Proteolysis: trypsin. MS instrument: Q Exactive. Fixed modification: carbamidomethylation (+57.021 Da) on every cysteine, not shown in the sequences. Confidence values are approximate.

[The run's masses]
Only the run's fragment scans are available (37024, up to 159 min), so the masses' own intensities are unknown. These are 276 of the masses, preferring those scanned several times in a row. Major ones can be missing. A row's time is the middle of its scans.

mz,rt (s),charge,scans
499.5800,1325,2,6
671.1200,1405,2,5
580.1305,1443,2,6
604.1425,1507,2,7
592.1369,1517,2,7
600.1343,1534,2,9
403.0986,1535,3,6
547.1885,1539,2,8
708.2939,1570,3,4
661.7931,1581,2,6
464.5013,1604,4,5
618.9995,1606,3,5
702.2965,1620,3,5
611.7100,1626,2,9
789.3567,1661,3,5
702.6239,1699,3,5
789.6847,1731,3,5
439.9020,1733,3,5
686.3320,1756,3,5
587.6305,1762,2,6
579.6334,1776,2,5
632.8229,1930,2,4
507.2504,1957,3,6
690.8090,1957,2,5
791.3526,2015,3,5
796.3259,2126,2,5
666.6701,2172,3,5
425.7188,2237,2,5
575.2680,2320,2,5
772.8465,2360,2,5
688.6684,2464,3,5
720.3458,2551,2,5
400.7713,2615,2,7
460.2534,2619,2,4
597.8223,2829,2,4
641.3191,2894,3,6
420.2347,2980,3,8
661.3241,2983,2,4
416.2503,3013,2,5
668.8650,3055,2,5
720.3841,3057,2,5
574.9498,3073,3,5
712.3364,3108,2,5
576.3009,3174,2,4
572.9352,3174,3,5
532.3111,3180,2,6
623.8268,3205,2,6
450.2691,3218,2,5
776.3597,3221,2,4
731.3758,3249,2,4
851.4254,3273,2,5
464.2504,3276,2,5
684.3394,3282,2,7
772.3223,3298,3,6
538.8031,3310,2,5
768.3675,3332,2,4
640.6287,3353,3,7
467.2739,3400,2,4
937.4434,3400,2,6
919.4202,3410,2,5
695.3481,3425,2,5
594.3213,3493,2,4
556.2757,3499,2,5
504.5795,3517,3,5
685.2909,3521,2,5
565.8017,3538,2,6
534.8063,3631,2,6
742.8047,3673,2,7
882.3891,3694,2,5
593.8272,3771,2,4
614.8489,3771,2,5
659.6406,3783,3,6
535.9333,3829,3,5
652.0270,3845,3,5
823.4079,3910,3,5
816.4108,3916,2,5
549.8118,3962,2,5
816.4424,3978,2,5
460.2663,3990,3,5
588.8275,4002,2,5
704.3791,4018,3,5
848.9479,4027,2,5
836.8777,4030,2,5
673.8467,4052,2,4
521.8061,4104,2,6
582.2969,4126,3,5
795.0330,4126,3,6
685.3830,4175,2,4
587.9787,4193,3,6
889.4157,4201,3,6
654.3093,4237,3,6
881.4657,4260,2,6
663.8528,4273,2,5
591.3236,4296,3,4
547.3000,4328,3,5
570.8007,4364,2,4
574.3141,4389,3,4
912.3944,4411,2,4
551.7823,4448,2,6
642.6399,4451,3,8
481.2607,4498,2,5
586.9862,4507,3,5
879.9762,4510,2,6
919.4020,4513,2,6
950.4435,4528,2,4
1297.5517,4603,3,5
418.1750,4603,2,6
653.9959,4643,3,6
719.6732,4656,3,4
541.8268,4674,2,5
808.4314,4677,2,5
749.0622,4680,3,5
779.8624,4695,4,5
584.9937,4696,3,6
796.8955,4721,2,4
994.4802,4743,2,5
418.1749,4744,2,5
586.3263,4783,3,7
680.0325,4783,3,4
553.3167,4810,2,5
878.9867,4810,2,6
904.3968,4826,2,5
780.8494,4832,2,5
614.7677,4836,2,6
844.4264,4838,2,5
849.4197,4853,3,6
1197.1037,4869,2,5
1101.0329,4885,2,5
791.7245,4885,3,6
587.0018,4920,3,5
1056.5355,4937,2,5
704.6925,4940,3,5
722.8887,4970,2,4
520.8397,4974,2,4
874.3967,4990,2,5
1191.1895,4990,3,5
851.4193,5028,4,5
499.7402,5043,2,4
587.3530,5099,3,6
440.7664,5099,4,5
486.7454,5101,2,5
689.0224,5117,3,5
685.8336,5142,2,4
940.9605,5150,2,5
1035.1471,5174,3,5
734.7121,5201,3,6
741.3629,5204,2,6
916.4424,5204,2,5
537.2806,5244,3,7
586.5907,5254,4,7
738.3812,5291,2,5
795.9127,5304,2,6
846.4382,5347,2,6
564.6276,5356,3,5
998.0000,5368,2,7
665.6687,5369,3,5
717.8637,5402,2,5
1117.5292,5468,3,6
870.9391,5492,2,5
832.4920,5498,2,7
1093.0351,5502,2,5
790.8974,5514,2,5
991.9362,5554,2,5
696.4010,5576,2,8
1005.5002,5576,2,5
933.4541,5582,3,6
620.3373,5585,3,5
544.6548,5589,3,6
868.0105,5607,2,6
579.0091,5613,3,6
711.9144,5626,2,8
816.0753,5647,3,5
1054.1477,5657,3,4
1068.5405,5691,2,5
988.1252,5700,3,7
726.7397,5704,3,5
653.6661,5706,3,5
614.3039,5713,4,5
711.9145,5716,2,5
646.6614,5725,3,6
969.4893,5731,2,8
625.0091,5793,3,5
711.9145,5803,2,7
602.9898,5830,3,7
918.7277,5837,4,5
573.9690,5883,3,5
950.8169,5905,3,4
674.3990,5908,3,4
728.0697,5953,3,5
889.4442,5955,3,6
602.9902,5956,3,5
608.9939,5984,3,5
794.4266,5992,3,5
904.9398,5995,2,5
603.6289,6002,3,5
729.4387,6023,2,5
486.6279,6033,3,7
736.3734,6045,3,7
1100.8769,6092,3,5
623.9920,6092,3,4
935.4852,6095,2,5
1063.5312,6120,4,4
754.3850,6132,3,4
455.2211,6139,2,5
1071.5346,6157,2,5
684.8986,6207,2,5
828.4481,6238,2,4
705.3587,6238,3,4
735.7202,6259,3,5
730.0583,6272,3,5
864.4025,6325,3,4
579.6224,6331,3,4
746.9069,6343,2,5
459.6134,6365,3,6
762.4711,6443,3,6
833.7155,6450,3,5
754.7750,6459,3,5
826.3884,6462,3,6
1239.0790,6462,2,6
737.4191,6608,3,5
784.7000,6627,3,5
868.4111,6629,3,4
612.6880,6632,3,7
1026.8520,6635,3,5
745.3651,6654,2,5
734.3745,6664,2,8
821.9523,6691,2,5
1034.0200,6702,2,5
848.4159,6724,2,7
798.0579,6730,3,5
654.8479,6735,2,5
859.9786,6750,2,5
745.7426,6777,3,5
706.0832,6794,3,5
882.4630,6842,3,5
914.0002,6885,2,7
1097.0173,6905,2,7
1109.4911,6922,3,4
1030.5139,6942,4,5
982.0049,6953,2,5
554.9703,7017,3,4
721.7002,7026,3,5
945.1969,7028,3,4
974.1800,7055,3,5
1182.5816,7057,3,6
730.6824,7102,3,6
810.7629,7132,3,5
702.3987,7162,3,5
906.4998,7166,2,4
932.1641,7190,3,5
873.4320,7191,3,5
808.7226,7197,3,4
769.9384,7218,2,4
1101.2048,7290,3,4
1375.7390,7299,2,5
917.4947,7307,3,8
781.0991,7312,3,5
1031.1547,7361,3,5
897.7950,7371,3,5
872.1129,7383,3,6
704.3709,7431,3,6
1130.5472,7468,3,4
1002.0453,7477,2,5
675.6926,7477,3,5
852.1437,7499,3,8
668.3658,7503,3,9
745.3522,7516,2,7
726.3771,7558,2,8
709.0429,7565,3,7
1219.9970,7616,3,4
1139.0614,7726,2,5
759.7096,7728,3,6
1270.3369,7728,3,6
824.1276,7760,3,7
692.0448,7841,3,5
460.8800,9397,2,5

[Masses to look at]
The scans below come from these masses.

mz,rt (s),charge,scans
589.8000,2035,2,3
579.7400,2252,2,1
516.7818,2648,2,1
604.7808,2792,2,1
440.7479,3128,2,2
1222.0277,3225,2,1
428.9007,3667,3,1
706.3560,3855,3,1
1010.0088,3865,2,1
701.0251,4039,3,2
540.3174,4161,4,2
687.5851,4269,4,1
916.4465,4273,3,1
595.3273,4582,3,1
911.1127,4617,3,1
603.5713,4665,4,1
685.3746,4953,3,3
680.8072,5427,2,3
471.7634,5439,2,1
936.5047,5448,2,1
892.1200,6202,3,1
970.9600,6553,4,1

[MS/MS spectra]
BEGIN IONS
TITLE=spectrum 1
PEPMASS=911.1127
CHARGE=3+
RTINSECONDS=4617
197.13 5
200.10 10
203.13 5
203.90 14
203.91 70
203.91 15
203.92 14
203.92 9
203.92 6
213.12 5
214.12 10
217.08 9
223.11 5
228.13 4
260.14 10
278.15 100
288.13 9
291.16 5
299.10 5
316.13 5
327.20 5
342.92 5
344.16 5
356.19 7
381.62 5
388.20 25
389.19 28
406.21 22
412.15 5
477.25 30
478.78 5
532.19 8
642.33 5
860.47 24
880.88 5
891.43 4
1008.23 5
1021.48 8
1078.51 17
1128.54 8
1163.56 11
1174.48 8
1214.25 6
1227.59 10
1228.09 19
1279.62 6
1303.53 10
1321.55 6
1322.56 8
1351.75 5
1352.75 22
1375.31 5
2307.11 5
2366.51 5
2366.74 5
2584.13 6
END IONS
Interpreted peaks: 278.15: y2 +MK, 406.21: y3 +Q, 477.25: y4 +A, 860.47: y8, 217.08: b2 +TD, 532.19: b5 +DEA, 1174.48: b10, 1303.53: b11 +E, 1021.48: b18++, 1078.51: b19++ +N, 1163.56: b21++ +VA, 1227.59: b22++ +Q, 260.14: y2-H2O, 388.20: y3-H2O, 389.19: y3-NH3, 200.10: internal AQ, 214.12: internal NV, 228.13: internal LN, 327.20: internal LNV, 1228.09: b22++ 13C
Hits:
#1 TDDEAVEREEEAIRLDGLNVAQMK | 0.90

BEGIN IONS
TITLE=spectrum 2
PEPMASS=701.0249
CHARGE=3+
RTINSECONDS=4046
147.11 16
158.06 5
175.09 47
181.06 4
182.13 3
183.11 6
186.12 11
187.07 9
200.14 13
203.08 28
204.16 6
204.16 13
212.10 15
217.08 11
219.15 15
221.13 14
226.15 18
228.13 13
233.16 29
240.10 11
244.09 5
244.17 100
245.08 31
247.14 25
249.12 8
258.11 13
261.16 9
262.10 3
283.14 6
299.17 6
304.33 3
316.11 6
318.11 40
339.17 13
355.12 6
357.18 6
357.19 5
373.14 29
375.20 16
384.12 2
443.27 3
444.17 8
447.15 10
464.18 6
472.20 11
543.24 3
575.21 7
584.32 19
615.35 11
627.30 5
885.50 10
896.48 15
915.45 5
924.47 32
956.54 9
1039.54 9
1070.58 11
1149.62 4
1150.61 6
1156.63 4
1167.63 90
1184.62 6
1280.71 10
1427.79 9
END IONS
Interpreted peaks: 147.11: y1 +K, 244.17: y2 +P, 885.50: y8, 956.54: y9 +A, 1070.58: y10 +N, 1167.63: y11 +P, 584.32: y11++, 1280.71: y12 +I, 1427.79: y13 +F, 203.08: b2 +MA, 318.11: b3 +D, 447.15: b4 +E, 575.21: b5 +Q, 226.15: y2-H2O, 1149.62: y11-H2O, 1150.61: y11-NH3, 175.09: a2, 187.07: internal AD, 200.14: internal QV-CO, 212.10: internal PN, 217.08: internal DE-CO, 219.15: internal VF-CO, 228.13: internal QV, 233.16: internal FI-CO, 240.10: internal EQ-H2O, 245.08: internal DE, 247.14: internal VF, 258.11: internal EQ, 261.16: internal FI, 283.14: internal PNA, 316.11: internal ADE, 339.17: internal EQV-H2O, 355.12: internal DEQ-H2O, 357.18: internal EQV, 373.14: internal DEQ, 375.20: internal QVF, 444.17: internal ADEQ, 472.20: internal DEQV, 627.30: internal PNAGMR
Hits:
#1 MADEQVFIPNAGMRPTVPK | 0.99

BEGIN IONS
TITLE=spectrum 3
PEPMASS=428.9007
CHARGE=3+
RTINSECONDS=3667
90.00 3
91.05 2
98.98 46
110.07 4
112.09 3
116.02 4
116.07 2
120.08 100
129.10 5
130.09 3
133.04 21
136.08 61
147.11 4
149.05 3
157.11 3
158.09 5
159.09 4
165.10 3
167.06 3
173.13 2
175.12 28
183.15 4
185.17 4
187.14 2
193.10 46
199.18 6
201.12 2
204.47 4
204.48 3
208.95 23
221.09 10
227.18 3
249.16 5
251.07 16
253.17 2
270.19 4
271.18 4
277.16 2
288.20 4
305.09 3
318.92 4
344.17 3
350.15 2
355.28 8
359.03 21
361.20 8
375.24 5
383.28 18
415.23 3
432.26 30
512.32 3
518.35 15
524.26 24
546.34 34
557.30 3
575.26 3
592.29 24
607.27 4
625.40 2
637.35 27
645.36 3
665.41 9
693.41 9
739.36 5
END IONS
Interpreted peaks: 175.12: y1 +R, 288.20: y2 +I, 375.24: y3 +S, 432.26: y4 +G, 592.29: y5 +C, 739.36: y6 +F, 270.19: b2 +RL, 383.28: b3 +I, 546.34: b4 +Y, 693.41: b5 +F, 157.11: y1-H2O, 158.09: y1-NH3, 271.18: y2-NH3, 415.23: y4-NH3, 575.26: y5-NH3, 253.17: b2-NH3, 355.28: a3, 518.35: a4, 665.41: a5, 173.13: internal SI-CO, 199.18: internal LI-CO, 201.12: internal SI, 227.18: internal LI, 249.16: internal IY-CO, 277.16: internal IY, 305.09: internal CGS, 112.09: immonium R-NH3, 120.08: immonium F, 133.04: immonium C(cam), 136.08: immonium Y
Hits:
#1 RLIYFCGSIR | 0.99

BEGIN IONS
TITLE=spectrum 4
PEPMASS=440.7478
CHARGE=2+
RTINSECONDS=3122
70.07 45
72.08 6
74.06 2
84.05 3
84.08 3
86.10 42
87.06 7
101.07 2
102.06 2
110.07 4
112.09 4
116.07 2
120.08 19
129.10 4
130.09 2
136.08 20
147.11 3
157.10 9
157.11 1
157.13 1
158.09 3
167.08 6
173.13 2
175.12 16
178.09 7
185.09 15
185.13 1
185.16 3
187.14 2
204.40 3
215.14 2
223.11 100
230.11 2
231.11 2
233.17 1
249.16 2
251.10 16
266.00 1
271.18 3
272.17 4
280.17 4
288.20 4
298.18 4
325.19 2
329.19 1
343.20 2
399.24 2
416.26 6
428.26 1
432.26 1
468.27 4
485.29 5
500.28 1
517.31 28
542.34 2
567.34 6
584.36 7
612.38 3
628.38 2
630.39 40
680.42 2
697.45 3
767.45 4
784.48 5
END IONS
Interpreted peaks: 175.12: y1 +R, 288.20: y2 +L, 416.26: y3 +Q, 517.31: y4 +T, 630.39: y5 +L, 251.10: b2 +SY, 157.11: y1-H2O, 158.09: y1-NH3, 271.18: y2-NH3, 399.24: y3-NH3, 500.28: y4-NH3, 612.38: y5-H2O, 223.11: a2, 187.14: internal LT-CO, 215.14: internal LT, 230.11: internal TQ, 325.19: internal LTQ-H2O, 343.20: internal LTQ, 74.06: immonium T, 84.05: immonium Q-NH3, 86.10: immonium L/I, 101.07: immonium Q, 112.09: immonium R-NH3, 136.08: immonium Y
Hits:
#1 SYLTQLR | 0.99

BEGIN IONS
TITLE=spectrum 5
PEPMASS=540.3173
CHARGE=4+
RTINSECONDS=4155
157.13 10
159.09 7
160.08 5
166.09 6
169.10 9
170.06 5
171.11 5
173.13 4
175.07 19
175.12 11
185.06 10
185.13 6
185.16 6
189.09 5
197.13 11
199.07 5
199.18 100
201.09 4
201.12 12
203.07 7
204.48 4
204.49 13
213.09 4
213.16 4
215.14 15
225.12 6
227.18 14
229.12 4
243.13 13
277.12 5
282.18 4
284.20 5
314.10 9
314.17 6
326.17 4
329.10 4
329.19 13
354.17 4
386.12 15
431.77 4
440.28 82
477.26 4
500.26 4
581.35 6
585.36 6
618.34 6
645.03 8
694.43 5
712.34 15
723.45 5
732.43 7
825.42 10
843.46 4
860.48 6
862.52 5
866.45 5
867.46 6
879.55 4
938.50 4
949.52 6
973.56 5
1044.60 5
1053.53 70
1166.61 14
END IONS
Interpreted peaks: nothing assigned
Hits: no peptide assigned

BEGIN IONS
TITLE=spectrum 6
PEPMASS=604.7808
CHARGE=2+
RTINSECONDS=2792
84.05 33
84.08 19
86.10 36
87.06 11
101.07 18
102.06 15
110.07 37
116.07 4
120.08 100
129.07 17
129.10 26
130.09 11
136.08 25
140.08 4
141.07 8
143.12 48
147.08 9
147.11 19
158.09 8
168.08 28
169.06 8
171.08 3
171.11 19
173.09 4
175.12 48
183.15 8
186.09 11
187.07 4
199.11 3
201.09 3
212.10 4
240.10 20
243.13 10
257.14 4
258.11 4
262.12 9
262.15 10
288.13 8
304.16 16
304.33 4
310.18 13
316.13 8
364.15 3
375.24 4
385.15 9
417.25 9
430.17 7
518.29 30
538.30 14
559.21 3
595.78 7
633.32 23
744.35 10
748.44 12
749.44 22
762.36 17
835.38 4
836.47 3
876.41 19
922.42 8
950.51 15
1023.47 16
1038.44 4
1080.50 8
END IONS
Interpreted peaks: 175.12: y1 +R, 304.16: y2 +E, 417.25: y3 +L, 518.29: y4 +T, 633.32: y5 +D, 762.36: y6 +E, 876.41: y7 +N, 1023.47: y8 +F, 1080.50: y9 +G, 186.09: b2 +QG, 744.35: y6-H2O, 168.08: b2-H2O, 169.06: b2-NH3, 316.13: b3-NH3, 430.17: b4-NH3, 559.21: b5-NH3, 101.07: a1, 158.09: a2, 595.78: precursor-H2O++, 243.13: internal LE, 262.12: internal FN, 84.05: immonium E-H2O, 86.10: immonium L/I, 87.06: immonium N, 102.06: immonium E, 120.08: immonium F
Hits:
#1 QGFNEDTLER | 0.99

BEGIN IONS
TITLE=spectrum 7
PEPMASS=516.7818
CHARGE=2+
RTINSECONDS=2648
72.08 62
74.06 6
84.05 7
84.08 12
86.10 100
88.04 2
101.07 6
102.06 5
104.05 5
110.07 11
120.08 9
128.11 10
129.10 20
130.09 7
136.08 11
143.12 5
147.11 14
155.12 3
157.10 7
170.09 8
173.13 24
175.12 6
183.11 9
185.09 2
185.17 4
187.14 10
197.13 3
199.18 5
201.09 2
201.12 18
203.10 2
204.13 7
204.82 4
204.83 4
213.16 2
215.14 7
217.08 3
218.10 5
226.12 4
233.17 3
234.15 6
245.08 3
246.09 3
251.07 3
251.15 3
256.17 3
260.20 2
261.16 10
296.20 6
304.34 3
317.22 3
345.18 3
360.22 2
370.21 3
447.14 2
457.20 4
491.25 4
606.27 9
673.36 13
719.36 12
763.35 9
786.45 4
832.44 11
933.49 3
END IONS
Interpreted peaks: 147.11: y1 +K, 234.15: y2 +S, 491.25: y4 +EQ, 606.27: y5 +D, 719.36: y6 +L, 832.44: y7 +L, 933.49: y8 +T, 201.12: b2 +VT, 129.10: y1-H2O, 130.09: y1-NH3, 345.18: y3-NH3, 183.11: b2-H2O, 296.20: b3-H2O, 173.13: a2, 187.14: internal TL-CO, 197.13: internal TL-H2O, 215.14: internal TL, 217.08: internal DE-CO, 245.08: internal DE, 72.08: immonium V, 74.06: immonium T, 84.05: immonium E-H2O, 84.08: immonium K-NH3, 86.10: immonium L/I, 88.04: immonium D, 101.07: immonium Q, 102.06: immonium E
Hits:
#1 VTLLDEQSK | 0.99

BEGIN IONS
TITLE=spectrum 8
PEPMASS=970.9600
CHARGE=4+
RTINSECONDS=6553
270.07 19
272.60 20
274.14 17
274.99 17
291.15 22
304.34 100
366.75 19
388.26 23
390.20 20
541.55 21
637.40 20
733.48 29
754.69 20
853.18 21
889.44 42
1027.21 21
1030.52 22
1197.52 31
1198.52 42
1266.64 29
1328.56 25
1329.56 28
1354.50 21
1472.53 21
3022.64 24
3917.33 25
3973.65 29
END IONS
Interpreted peaks: nothing assigned
Hits: unknown

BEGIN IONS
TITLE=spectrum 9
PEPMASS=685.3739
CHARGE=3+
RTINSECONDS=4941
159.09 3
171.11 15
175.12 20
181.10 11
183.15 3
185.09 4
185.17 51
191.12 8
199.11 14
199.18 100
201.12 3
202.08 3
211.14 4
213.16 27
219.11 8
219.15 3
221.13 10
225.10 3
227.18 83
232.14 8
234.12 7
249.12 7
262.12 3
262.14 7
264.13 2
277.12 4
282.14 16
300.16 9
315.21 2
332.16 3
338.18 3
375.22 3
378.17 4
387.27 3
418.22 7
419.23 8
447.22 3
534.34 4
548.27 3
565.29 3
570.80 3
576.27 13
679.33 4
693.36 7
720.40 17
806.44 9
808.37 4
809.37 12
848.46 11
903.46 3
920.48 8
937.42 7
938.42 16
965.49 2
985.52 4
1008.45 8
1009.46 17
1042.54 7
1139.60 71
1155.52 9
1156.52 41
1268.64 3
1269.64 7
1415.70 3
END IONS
Interpreted peaks: 175.12: y1 +R, 387.27: y3 +IV, 534.34: y4 +F, 720.40: y6 +GE, 848.46: y7 +Q, 985.52: y8 +H, 1042.54: y9 +G, 1139.60: y10 +P, 1268.64: y11 +E, 1415.70: y12 +F, 227.18: b2 +LI, 199.18: a2, 171.11: internal PT-CO, 181.10: internal PT-H2O, 183.15: internal IP-CO, 185.17: internal IV-CO, 199.11: internal PT, 211.14: internal IP, 213.16: internal IV, 221.13: internal TF-CO, 249.12: internal TF, 277.12: internal FE, 282.14: internal PTT-H2O, 300.16: internal PTT, 378.17: internal TFE, 447.22: internal PTTF, 576.27: internal PTTFE
Hits:
#1 LIIPTTFEPGHQGEFIVR | 0.99

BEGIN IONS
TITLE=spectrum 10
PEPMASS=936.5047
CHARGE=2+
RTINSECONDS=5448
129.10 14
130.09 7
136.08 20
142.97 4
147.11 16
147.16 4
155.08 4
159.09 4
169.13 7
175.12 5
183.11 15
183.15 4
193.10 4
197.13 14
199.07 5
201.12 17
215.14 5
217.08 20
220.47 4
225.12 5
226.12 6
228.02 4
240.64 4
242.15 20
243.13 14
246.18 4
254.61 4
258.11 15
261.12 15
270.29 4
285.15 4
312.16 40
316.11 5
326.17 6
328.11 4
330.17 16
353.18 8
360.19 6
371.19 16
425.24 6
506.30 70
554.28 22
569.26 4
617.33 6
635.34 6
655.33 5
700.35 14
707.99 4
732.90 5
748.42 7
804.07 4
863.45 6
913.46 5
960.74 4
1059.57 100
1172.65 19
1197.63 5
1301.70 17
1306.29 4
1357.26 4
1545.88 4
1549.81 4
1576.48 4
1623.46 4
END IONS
Interpreted peaks: 147.11: y1 +K, 246.18: y2 +V, 506.30: y4 +PY, 635.34: y5 +E, 748.42: y6 +L, 863.45: y7 +D, 1059.57: y9 +PV, 1172.65: y10 +I, 1301.70: y11 +E, 201.12: b2 +LS, 330.17: b3 +E, 700.35: b6 +LQE, 129.10: y1-H2O, 130.09: y1-NH3, 617.33: y5-H2O, 183.11: b2-H2O, 312.16: b3-H2O, 425.24: b4-H2O, 554.28: b5-NH3, 169.13: internal PV-CO, 197.13: internal PV, 199.07: internal SE-H2O, 215.14: internal EL-CO, 217.08: internal SE, 225.12: internal EL-H2O, 242.15: internal LQ, 243.13: internal EL, 258.11: internal QE, 261.12: internal PY, 353.18: internal ELQ-H2O, 360.19: internal PYV, 371.19: internal ELQ, 136.08: immonium Y
Hits:
#1 LSELQEIPVDLEPYVK | 0.99

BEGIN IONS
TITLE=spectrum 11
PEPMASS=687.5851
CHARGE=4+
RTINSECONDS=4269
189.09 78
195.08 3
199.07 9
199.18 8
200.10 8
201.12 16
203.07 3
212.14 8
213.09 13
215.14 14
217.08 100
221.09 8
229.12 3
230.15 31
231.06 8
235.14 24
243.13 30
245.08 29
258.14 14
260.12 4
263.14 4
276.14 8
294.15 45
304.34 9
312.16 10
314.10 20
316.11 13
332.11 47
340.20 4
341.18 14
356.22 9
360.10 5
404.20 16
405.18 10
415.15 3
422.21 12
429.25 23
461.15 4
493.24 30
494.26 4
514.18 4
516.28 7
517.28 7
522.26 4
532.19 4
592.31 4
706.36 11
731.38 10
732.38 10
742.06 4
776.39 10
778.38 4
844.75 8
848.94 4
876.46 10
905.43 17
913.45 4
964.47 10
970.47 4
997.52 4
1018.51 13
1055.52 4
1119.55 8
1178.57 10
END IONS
Against scan 1, this peptide measures about 16.00 Da heavier. Shared peaks include that scan's b2 and b5. Shifted by that mass: scan 1's y2 to 294.15, y3 to 422.21, y4 to 493.24, y8 to 876.46.
Interpreted peaks: 294.15: y2 +M(+15.99)K, 422.21: y3 +Q, 493.24: y4 +A, 592.31: y5 +V, 706.36: y6 +N, 876.46: y8 +GL, 217.08: b2 +TD, 332.11: b3 +D, 461.15: b4 +E, 532.19: b5 +A, 230.15: y2-CH4SO, 276.14: y2-H2O, 404.20: y3-H2O, 405.18: y3-NH3, 429.25: y4-CH4SO, 199.07: b2-H2O, 314.10: b3-H2O, 514.18: b5-H2O, 189.09: a2, 200.10: internal AQ, 201.12: internal VE-CO, 203.07: internal DD-CO, 229.12: internal VE, 231.06: internal DD, 245.08: internal DE, 316.11: internal DEA, 360.10: internal DDE
Hits:
#1 TDDEAVEREEEAIRLDGLNVAQM(+15.99)K | 0.90

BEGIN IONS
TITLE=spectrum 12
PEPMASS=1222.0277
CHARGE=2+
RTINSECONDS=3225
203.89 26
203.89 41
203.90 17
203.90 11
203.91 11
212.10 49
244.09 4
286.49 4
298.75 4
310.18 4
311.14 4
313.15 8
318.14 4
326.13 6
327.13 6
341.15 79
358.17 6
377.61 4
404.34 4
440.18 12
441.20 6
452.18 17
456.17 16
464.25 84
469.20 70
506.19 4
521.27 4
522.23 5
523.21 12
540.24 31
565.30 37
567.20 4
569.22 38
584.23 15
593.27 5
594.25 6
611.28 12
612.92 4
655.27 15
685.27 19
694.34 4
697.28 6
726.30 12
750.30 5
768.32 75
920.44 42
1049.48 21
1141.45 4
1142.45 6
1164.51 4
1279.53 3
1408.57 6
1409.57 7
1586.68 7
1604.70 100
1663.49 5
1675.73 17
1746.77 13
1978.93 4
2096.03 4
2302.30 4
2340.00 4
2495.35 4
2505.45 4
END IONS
Interpreted peaks: 310.18: y2 +YK, 464.25: y4 +PG, 565.30: y5 +T, 694.34: y6 +E, 920.44: y8 +PE, 1049.48: y9 +E, 1408.57: y12 +EDD, 1604.70: y14 +PV, 1675.73: y15 +A, 1746.77: y16 +A, 326.13: b3 +(+42.01)-ADP, 440.18: b4 +N, 569.22: b5 +E, 697.28: b6 +Q, 768.32: b7 +A, 1164.51: b11, 1586.68: y14-H2O, 750.30: b7-H2O, 212.10: internal PN, 244.09: internal NE, 318.14: internal PGY, 327.13: internal DPN, 341.15: internal PNE, 441.20: internal PVED, 456.17: internal DPNE, 469.20: internal PNEQ, 540.24: internal PNEQA, 611.28: internal PNEQAA, 685.27: internal PVEDDE, 1409.57: y12 13C
Hits:
#1 (+42.01)-ADPNEQAAPVEDDEPEETPGYK | 0.99

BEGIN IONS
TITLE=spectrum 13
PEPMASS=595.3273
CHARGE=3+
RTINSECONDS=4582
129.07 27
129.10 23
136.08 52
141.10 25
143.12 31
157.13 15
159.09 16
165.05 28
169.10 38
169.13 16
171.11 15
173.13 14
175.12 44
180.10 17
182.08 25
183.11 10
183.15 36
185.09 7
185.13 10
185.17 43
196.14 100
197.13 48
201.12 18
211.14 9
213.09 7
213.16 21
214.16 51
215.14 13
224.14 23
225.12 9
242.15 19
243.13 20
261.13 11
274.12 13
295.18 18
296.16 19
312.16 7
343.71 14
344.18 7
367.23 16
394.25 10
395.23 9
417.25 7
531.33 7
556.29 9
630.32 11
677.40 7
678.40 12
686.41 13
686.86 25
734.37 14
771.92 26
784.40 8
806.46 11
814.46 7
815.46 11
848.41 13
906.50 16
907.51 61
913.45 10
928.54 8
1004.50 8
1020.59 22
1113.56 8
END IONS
Interpreted peaks: 175.12: y1 +R, 686.41: y5, 343.71: y5++, 630.32: y10++, 686.86: y11++ +L, 771.92: y13++ +AV, 242.15: b2 +QI, 556.29: y4-NH3, 784.40: y6-NH3, 913.45: y7-NH3, 1113.56: y9-NH3, 224.14: b2-H2O, 225.12: b2-NH3, 295.18: b3-H2O, 296.16: b3-NH3, 394.25: b4-H2O, 395.23: b4-NH3, 214.16: a2, 344.18: internal LET
Hits:
#1 QIAVLETVEDIQNRR | 0.90

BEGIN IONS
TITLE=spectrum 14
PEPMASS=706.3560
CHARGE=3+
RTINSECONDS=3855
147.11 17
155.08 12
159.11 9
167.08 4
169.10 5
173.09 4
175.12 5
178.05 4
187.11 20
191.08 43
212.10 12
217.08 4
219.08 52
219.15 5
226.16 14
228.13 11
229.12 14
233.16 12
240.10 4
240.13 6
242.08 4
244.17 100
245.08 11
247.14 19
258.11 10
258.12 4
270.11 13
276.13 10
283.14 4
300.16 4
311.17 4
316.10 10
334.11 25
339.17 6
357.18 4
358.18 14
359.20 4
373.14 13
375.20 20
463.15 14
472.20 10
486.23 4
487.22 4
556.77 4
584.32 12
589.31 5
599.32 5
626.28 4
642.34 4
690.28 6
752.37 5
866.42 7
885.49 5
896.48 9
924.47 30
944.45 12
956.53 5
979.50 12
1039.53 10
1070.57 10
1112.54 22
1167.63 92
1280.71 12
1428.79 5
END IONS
Compared with scan 2, this peptide measures about 15.99 Da heavier. Recurring here: that scan's y1, y2, y8, y9, y10, y11, y11++ and y12. Shifted by that mass: that scan's b2 to 219.08, b3 to 334.11, b4 to 463.15.
Interpreted peaks: 147.11: y1 +K, 244.17: y2 +P, 885.49: y8, 956.53: y9 +A, 1070.57: y10 +N, 1167.63: y11 +P, 584.32: y11++, 1280.71: y12 +I, 219.08: b2 +M(+15.99)A, 334.11: b3 +D, 463.15: b4 +E, 690.28: b6 +QV, 226.16: y2-H2O, 155.08: b2-CH4SO, 270.11: b3-CH4SO, 316.10: b3-H2O, 626.28: b6-CH4SO, 191.08: a2, 212.10: internal PN, 217.08: internal DE-CO, 219.15: internal VF-CO, 228.13: internal QV, 240.10: internal EQ-H2O, 245.08: internal DE, 247.14: internal VF, 258.11: internal EQ, 283.14: internal PNA, 339.17: internal EQV-H2O, 357.18: internal EQV, 373.14: internal DEQ, 375.20: internal QVF, 472.20: internal DEQV
Hits:
#1 M(+15.99)ADEQVFIPNAGMRPTVPK | 0.99

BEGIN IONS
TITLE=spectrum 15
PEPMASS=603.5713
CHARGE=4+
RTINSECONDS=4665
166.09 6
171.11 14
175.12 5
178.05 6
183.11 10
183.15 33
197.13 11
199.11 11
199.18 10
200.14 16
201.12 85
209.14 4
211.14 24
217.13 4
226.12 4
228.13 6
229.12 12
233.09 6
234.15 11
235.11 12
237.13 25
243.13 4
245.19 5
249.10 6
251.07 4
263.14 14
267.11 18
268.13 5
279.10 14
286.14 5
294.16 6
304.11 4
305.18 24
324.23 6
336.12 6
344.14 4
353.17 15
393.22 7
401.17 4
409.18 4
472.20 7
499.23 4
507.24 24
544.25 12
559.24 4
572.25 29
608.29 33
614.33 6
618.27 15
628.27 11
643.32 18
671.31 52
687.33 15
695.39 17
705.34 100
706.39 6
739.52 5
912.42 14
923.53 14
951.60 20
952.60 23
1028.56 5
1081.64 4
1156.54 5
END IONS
Interpreted peaks: 234.15: y2 +SK, 305.18: y3 +A, 507.24: y5 +SD, 608.29: y6 +T, 705.34: y7 +P, 353.17: y7++, 1028.56: y10 +PIL, 279.10: b2 +YD, 336.12: b3 +G, 572.25: b5 +VH, 671.31: b6 +V, 912.42: b9 +PGS, 1156.54: b11 +PF, 687.33: y7-H2O, 544.25: a5, 643.32: a6, 268.13: internal PTS-H2O, 286.14: internal PTS, 294.16: internal GVH, 304.11: internal TSD, 324.23: internal PIL, 393.22: internal GVHV, 401.17: internal PTSD, 409.18: internal DGVH, 472.20: internal PTSDA, 559.24: internal PTSDAS, 614.33: internal PGSPFK
Hits:
#1 YDGVHVPGSPFKVPILPTSDASK | 0.99

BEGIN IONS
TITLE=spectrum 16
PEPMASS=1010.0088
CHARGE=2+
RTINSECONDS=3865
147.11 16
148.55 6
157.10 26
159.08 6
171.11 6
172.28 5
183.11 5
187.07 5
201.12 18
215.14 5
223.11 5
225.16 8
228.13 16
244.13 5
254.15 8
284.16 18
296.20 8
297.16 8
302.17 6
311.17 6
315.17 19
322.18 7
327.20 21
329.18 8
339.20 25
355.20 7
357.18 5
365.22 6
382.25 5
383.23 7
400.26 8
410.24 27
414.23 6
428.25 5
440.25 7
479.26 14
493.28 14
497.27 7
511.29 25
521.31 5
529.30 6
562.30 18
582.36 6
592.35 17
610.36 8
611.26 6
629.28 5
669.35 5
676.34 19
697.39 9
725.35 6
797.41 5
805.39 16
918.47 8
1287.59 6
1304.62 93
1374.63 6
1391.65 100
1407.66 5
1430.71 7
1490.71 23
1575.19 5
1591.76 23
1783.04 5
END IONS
Interpreted peaks: 147.11: y1 +K, 562.30: y5, 676.34: y6 +N, 805.39: y7 +E, 918.47: y8 +I, 1304.62: y12, 1391.65: y13 +S, 1490.71: y14 +V, 1591.76: y15 +T, 157.10: b2 +GV, 228.13: b3 +A, 315.17: b4 +S, 428.25: b5 +L, 529.30: b6 +T, 1287.59: y12-NH3, 1374.63: y13-NH3, 297.16: b4-H2O, 410.24: b5-H2O, 511.29: b6-H2O, 610.36: b7-H2O, 697.39: b8-H2O, 400.26: a5, 159.08: internal AS, 171.11: internal VA, 183.11: internal SL-H2O, 201.12: internal SL, 215.14: internal LT, 284.16: internal VSP, 302.17: internal SLT, 357.18: internal IEN, 629.28: internal PSSDIE
Hits:
#1 GVASLTVSPSSDIENGQMVK | 0.99

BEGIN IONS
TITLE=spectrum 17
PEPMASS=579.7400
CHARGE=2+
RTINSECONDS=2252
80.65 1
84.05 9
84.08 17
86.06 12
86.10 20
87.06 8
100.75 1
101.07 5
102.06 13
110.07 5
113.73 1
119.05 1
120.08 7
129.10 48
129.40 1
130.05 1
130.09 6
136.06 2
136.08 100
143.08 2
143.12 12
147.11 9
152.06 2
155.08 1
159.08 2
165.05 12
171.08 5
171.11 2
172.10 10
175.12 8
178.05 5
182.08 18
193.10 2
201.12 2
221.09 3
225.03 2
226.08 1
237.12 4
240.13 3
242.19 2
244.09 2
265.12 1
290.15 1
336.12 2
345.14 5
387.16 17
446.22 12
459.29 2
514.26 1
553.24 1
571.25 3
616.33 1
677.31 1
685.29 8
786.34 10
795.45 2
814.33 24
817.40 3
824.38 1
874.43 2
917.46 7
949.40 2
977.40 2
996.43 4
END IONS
Interpreted peaks: 182.08: y1 +Y, 345.14: y2 +Y, 387.16: b3 +RDD, 571.25: b5 +PS, 685.29: b6 +N, 814.33: b7 +E, 977.40: b8 +Y, 553.24: b5-H2O, 786.34: a7, 949.40: a8, 84.05: immonium E-H2O, 87.06: immonium N, 102.06: immonium E, 136.08: immonium Y
Hits:
#1 RDDPSNEYY | 0.98

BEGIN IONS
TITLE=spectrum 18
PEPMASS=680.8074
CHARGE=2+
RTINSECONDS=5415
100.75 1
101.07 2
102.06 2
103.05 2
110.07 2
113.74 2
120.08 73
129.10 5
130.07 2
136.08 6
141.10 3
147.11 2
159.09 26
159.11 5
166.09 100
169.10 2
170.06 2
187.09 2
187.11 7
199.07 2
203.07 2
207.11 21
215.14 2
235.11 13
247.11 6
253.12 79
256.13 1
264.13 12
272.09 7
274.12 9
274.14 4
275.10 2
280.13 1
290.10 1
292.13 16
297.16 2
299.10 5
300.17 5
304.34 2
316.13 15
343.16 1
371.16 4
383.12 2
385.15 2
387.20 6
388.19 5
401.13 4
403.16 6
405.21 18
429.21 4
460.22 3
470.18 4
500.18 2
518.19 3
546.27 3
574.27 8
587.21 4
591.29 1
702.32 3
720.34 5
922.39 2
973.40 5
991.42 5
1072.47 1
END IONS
Interpreted peaks: 166.09: y1 +F, 253.12: y2 +S, 292.13: b2 +QY, 405.21: b3 +I, 591.29: b4 +W, 720.34: b5 +E, 922.39: b7 +SD, 235.11: y2-H2O, 274.12: b2-H2O, 275.10: b2-NH3, 387.20: b3-H2O, 388.19: b3-NH3, 574.27: b4-NH3, 702.32: b5-H2O, 991.42: b8-H2O, 101.07: a1, 264.13: a2, 159.11: internal SV-CO, 169.10: internal SV-H2O, 187.11: internal SV, 203.07: internal SD, 256.13: internal SVS-H2O, 272.09: internal SDS-H2O, 274.14: internal SVS, 290.10: internal SDS, 300.17: internal IW, 316.13: internal WE, 385.15: internal WES-H2O, 403.16: internal WES, 429.21: internal IWE, 518.19: internal WESD, 102.06: immonium E, 120.08: immonium F, 136.08: immonium Y, 159.09: immonium W
Hits:
#1 QYIWESDSVSF | 0.99

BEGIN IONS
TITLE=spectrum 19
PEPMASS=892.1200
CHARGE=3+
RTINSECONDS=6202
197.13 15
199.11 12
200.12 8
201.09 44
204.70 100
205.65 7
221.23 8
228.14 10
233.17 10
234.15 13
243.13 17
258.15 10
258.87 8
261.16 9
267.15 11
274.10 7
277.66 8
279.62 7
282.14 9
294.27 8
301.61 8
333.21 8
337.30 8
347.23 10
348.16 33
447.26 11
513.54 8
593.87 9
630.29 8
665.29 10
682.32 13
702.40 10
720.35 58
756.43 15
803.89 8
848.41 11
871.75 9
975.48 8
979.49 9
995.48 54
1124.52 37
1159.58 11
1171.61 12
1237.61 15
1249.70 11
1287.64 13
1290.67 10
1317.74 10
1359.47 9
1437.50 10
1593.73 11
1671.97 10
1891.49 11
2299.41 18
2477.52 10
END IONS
Interpreted peaks: 333.21: y3 +SVK, 447.26: y4 +N, 720.35: y7 +GSE, 848.41: y8 +Q, 995.48: y9 +F, 1124.52: y10 +E, 1237.61: y11 +L, 682.32: b6, 979.49: b9 +PVT, 1290.67: b12 +PTL, 665.29: b6-NH3, 1159.58: b11-H2O, 258.15: internal SGL, 274.10: internal GSE
Hits:
#1 FSGLNYPVTPTLFLEFQGSENSVK | 0.90

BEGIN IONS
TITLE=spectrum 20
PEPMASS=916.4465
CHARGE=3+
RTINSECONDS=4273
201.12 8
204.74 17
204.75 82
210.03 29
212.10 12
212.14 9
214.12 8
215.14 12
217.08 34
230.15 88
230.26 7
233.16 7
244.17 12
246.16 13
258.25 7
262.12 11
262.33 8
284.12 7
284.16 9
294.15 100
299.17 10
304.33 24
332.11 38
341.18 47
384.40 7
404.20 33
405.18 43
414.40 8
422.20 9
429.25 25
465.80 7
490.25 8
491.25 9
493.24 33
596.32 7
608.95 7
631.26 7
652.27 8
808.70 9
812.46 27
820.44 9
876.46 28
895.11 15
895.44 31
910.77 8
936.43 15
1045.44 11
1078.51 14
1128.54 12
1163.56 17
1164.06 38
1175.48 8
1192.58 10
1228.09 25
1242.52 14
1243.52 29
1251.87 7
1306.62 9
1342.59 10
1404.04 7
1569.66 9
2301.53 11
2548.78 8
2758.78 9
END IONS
The same neutral mass as scan 11, at another charge and at about the same time. The peaks in common include that scan's b2, b3, y2, y3, y4 and y8.
Interpreted peaks: 294.15: y2 +M(+15.99)K, 422.20: y3 +Q, 493.24: y4 +A, 876.46: y8, 217.08: b2 +TD, 332.11: b3 +D, 631.26: b6 +EAV, 1045.44: b9 +ERE, 652.27: b11++ +EE, 936.43: b16++, 1078.51: b19++ +GLN, 1163.56: b21++ +VA, 230.15: y2-CH4SO, 404.20: y3-H2O, 405.18: y3-NH3, 429.25: y4-CH4SO, 812.46: y8-CH4SO, 895.11: precursor-CH4SO+++, 910.77: precursor-NH3+++, 299.17: internal VAQ, 895.44: precursor-CH4SO+++ 13C, 1164.06: b21++ 13C
Hits:
#1 TDDEAVEREEEAIRLDGLNVAQM(+15.99)K | 0.90

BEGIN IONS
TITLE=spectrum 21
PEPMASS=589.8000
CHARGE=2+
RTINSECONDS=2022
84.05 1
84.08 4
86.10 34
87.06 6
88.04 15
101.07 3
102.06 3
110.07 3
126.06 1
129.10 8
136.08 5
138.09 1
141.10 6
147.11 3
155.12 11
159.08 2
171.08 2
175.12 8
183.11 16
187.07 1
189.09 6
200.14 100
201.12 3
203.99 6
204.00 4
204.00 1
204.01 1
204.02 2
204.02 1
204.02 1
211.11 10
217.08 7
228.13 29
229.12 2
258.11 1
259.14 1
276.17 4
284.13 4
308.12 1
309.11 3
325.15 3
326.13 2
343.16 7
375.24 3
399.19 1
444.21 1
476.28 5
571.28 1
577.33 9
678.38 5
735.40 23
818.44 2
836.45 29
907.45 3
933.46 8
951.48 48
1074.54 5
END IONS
Interpreted peaks: 175.12: y1 +R, 276.17: y2 +T, 375.24: y3 +V, 476.28: y4 +T, 577.33: y5 +T, 678.38: y6 +T, 735.40: y7 +G, 836.45: y8 +T, 951.48: y9 +D, 228.13: b2 +NL, 343.16: b3 +D, 444.21: b4 +T, 259.14: y2-NH3, 818.44: y8-H2O, 933.46: y9-H2O, 211.11: b2-NH3, 325.15: b3-H2O, 326.13: b3-NH3, 87.06: a1, 200.14: a2, 159.08: internal TG, 183.11: internal TV-H2O, 189.09: internal DT-CO, 201.12: internal TV, 217.08: internal DT, 229.12: internal LD, 86.10: immonium L/I, 88.04: immonium D
Hits:
#1 NLDTGTTTVTR | 0.90

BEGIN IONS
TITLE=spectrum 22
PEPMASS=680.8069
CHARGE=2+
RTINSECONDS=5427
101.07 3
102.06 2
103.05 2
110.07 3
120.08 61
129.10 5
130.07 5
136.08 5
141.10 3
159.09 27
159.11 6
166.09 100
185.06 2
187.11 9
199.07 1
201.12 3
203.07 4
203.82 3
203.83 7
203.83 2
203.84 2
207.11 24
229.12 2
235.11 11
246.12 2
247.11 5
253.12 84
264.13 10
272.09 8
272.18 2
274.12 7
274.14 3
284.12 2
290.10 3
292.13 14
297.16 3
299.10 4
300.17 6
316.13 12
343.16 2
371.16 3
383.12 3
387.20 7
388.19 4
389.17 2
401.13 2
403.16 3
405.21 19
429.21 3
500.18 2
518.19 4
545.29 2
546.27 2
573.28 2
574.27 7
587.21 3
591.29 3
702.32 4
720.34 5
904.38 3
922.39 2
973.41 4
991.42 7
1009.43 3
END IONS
Same precursor as scan 18 and at about the same time. Shared peaks include scan 18's b2, b3, b4, b5, b7, y1 and y2.
Interpreted peaks: 166.09: y1 +F, 253.12: y2 +S, 292.13: b2 +QY, 405.21: b3 +I, 591.29: b4 +W, 720.34: b5 +E, 922.39: b7 +SD, 1009.43: b8 +S, 235.11: y2-H2O, 274.12: b2-H2O, 387.20: b3-H2O, 388.19: b3-NH3, 573.28: b4-H2O, 574.27: b4-NH3, 702.32: b5-H2O, 904.38: b7-H2O, 991.42: b8-H2O, 101.07: a1, 264.13: a2, 159.11: internal SV-CO, 185.06: internal SD-H2O, 187.11: internal SV, 203.07: internal SD, 272.09: internal SDS-H2O, 272.18: internal IW-CO, 274.14: internal SVS, 290.10: internal SDS, 300.17: internal IW, 316.13: internal WE, 389.17: internal SDSV, 403.16: internal WES, 429.21: internal IWE, 518.19: internal WESD, 102.06: immonium E, 120.08: immonium F, 136.08: immonium Y, 159.09: immonium W
Hits:
#1 QYIWESDSVSF | 0.99

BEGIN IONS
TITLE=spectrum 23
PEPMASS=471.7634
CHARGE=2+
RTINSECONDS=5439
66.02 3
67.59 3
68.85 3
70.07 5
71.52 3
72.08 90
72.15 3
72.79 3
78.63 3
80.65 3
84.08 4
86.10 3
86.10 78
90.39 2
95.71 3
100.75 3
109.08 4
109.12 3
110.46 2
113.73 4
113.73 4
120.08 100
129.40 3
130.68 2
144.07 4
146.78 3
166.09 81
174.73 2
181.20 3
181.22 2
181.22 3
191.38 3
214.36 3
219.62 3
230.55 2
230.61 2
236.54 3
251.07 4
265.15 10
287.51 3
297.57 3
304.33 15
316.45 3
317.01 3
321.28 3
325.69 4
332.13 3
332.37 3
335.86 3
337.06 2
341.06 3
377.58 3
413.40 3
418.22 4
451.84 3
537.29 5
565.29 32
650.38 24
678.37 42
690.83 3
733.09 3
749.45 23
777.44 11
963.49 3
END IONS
Interpreted peaks: 166.09: y1 +F, 265.15: y2 +V, 418.22: b3 +FRN, 565.29: b4 +F, 678.37: b5 +L, 777.44: b6 +V, 537.29: a4, 650.38: a5, 749.45: a6, 72.08: immonium V, 86.10: immonium L/I, 120.08: immonium F
Hits:
#1 FRNFLVF | 0.85

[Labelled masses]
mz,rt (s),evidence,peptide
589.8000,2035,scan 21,NLDTGTTTVTR
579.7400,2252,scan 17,RDDPSNEYY
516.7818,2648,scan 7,VTLLDEQSK
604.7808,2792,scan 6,QGFNEDTLER
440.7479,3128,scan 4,SYLTQLR
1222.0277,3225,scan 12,(+42.01)-ADPNEQAAPVEDDEPEETPGYK
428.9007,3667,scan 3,RLIYFCGSIR
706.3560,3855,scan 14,M(+15.99)ADEQVFIPNAGMRPTVPK
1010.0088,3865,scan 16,GVASLTVSPSSDIENGQMVK
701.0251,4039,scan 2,MADEQVFIPNAGMRPTVPK
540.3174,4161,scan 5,unknown
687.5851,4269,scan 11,TDDEAVEREEEAIRLDGLNVAQM(+15.99)K
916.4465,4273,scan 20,TDDEAVEREEEAIRLDGLNVAQM(+15.99)K
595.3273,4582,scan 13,QIAVLETVEDIQNRR
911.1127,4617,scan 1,TDDEAVEREEEAIRLDGLNVAQMK
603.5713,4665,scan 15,YDGVHVPGSPFKVPILPTSDASK
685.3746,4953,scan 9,LIIPTTFEPGHQGEFIVR
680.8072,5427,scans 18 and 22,QYIWESDSVSF
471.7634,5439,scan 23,FRNFLVF
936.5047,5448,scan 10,LSELQEIPVDLEPYVK
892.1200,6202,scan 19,FSGLNYPVTPTLFLEFQGSENSVK
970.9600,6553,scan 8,unknown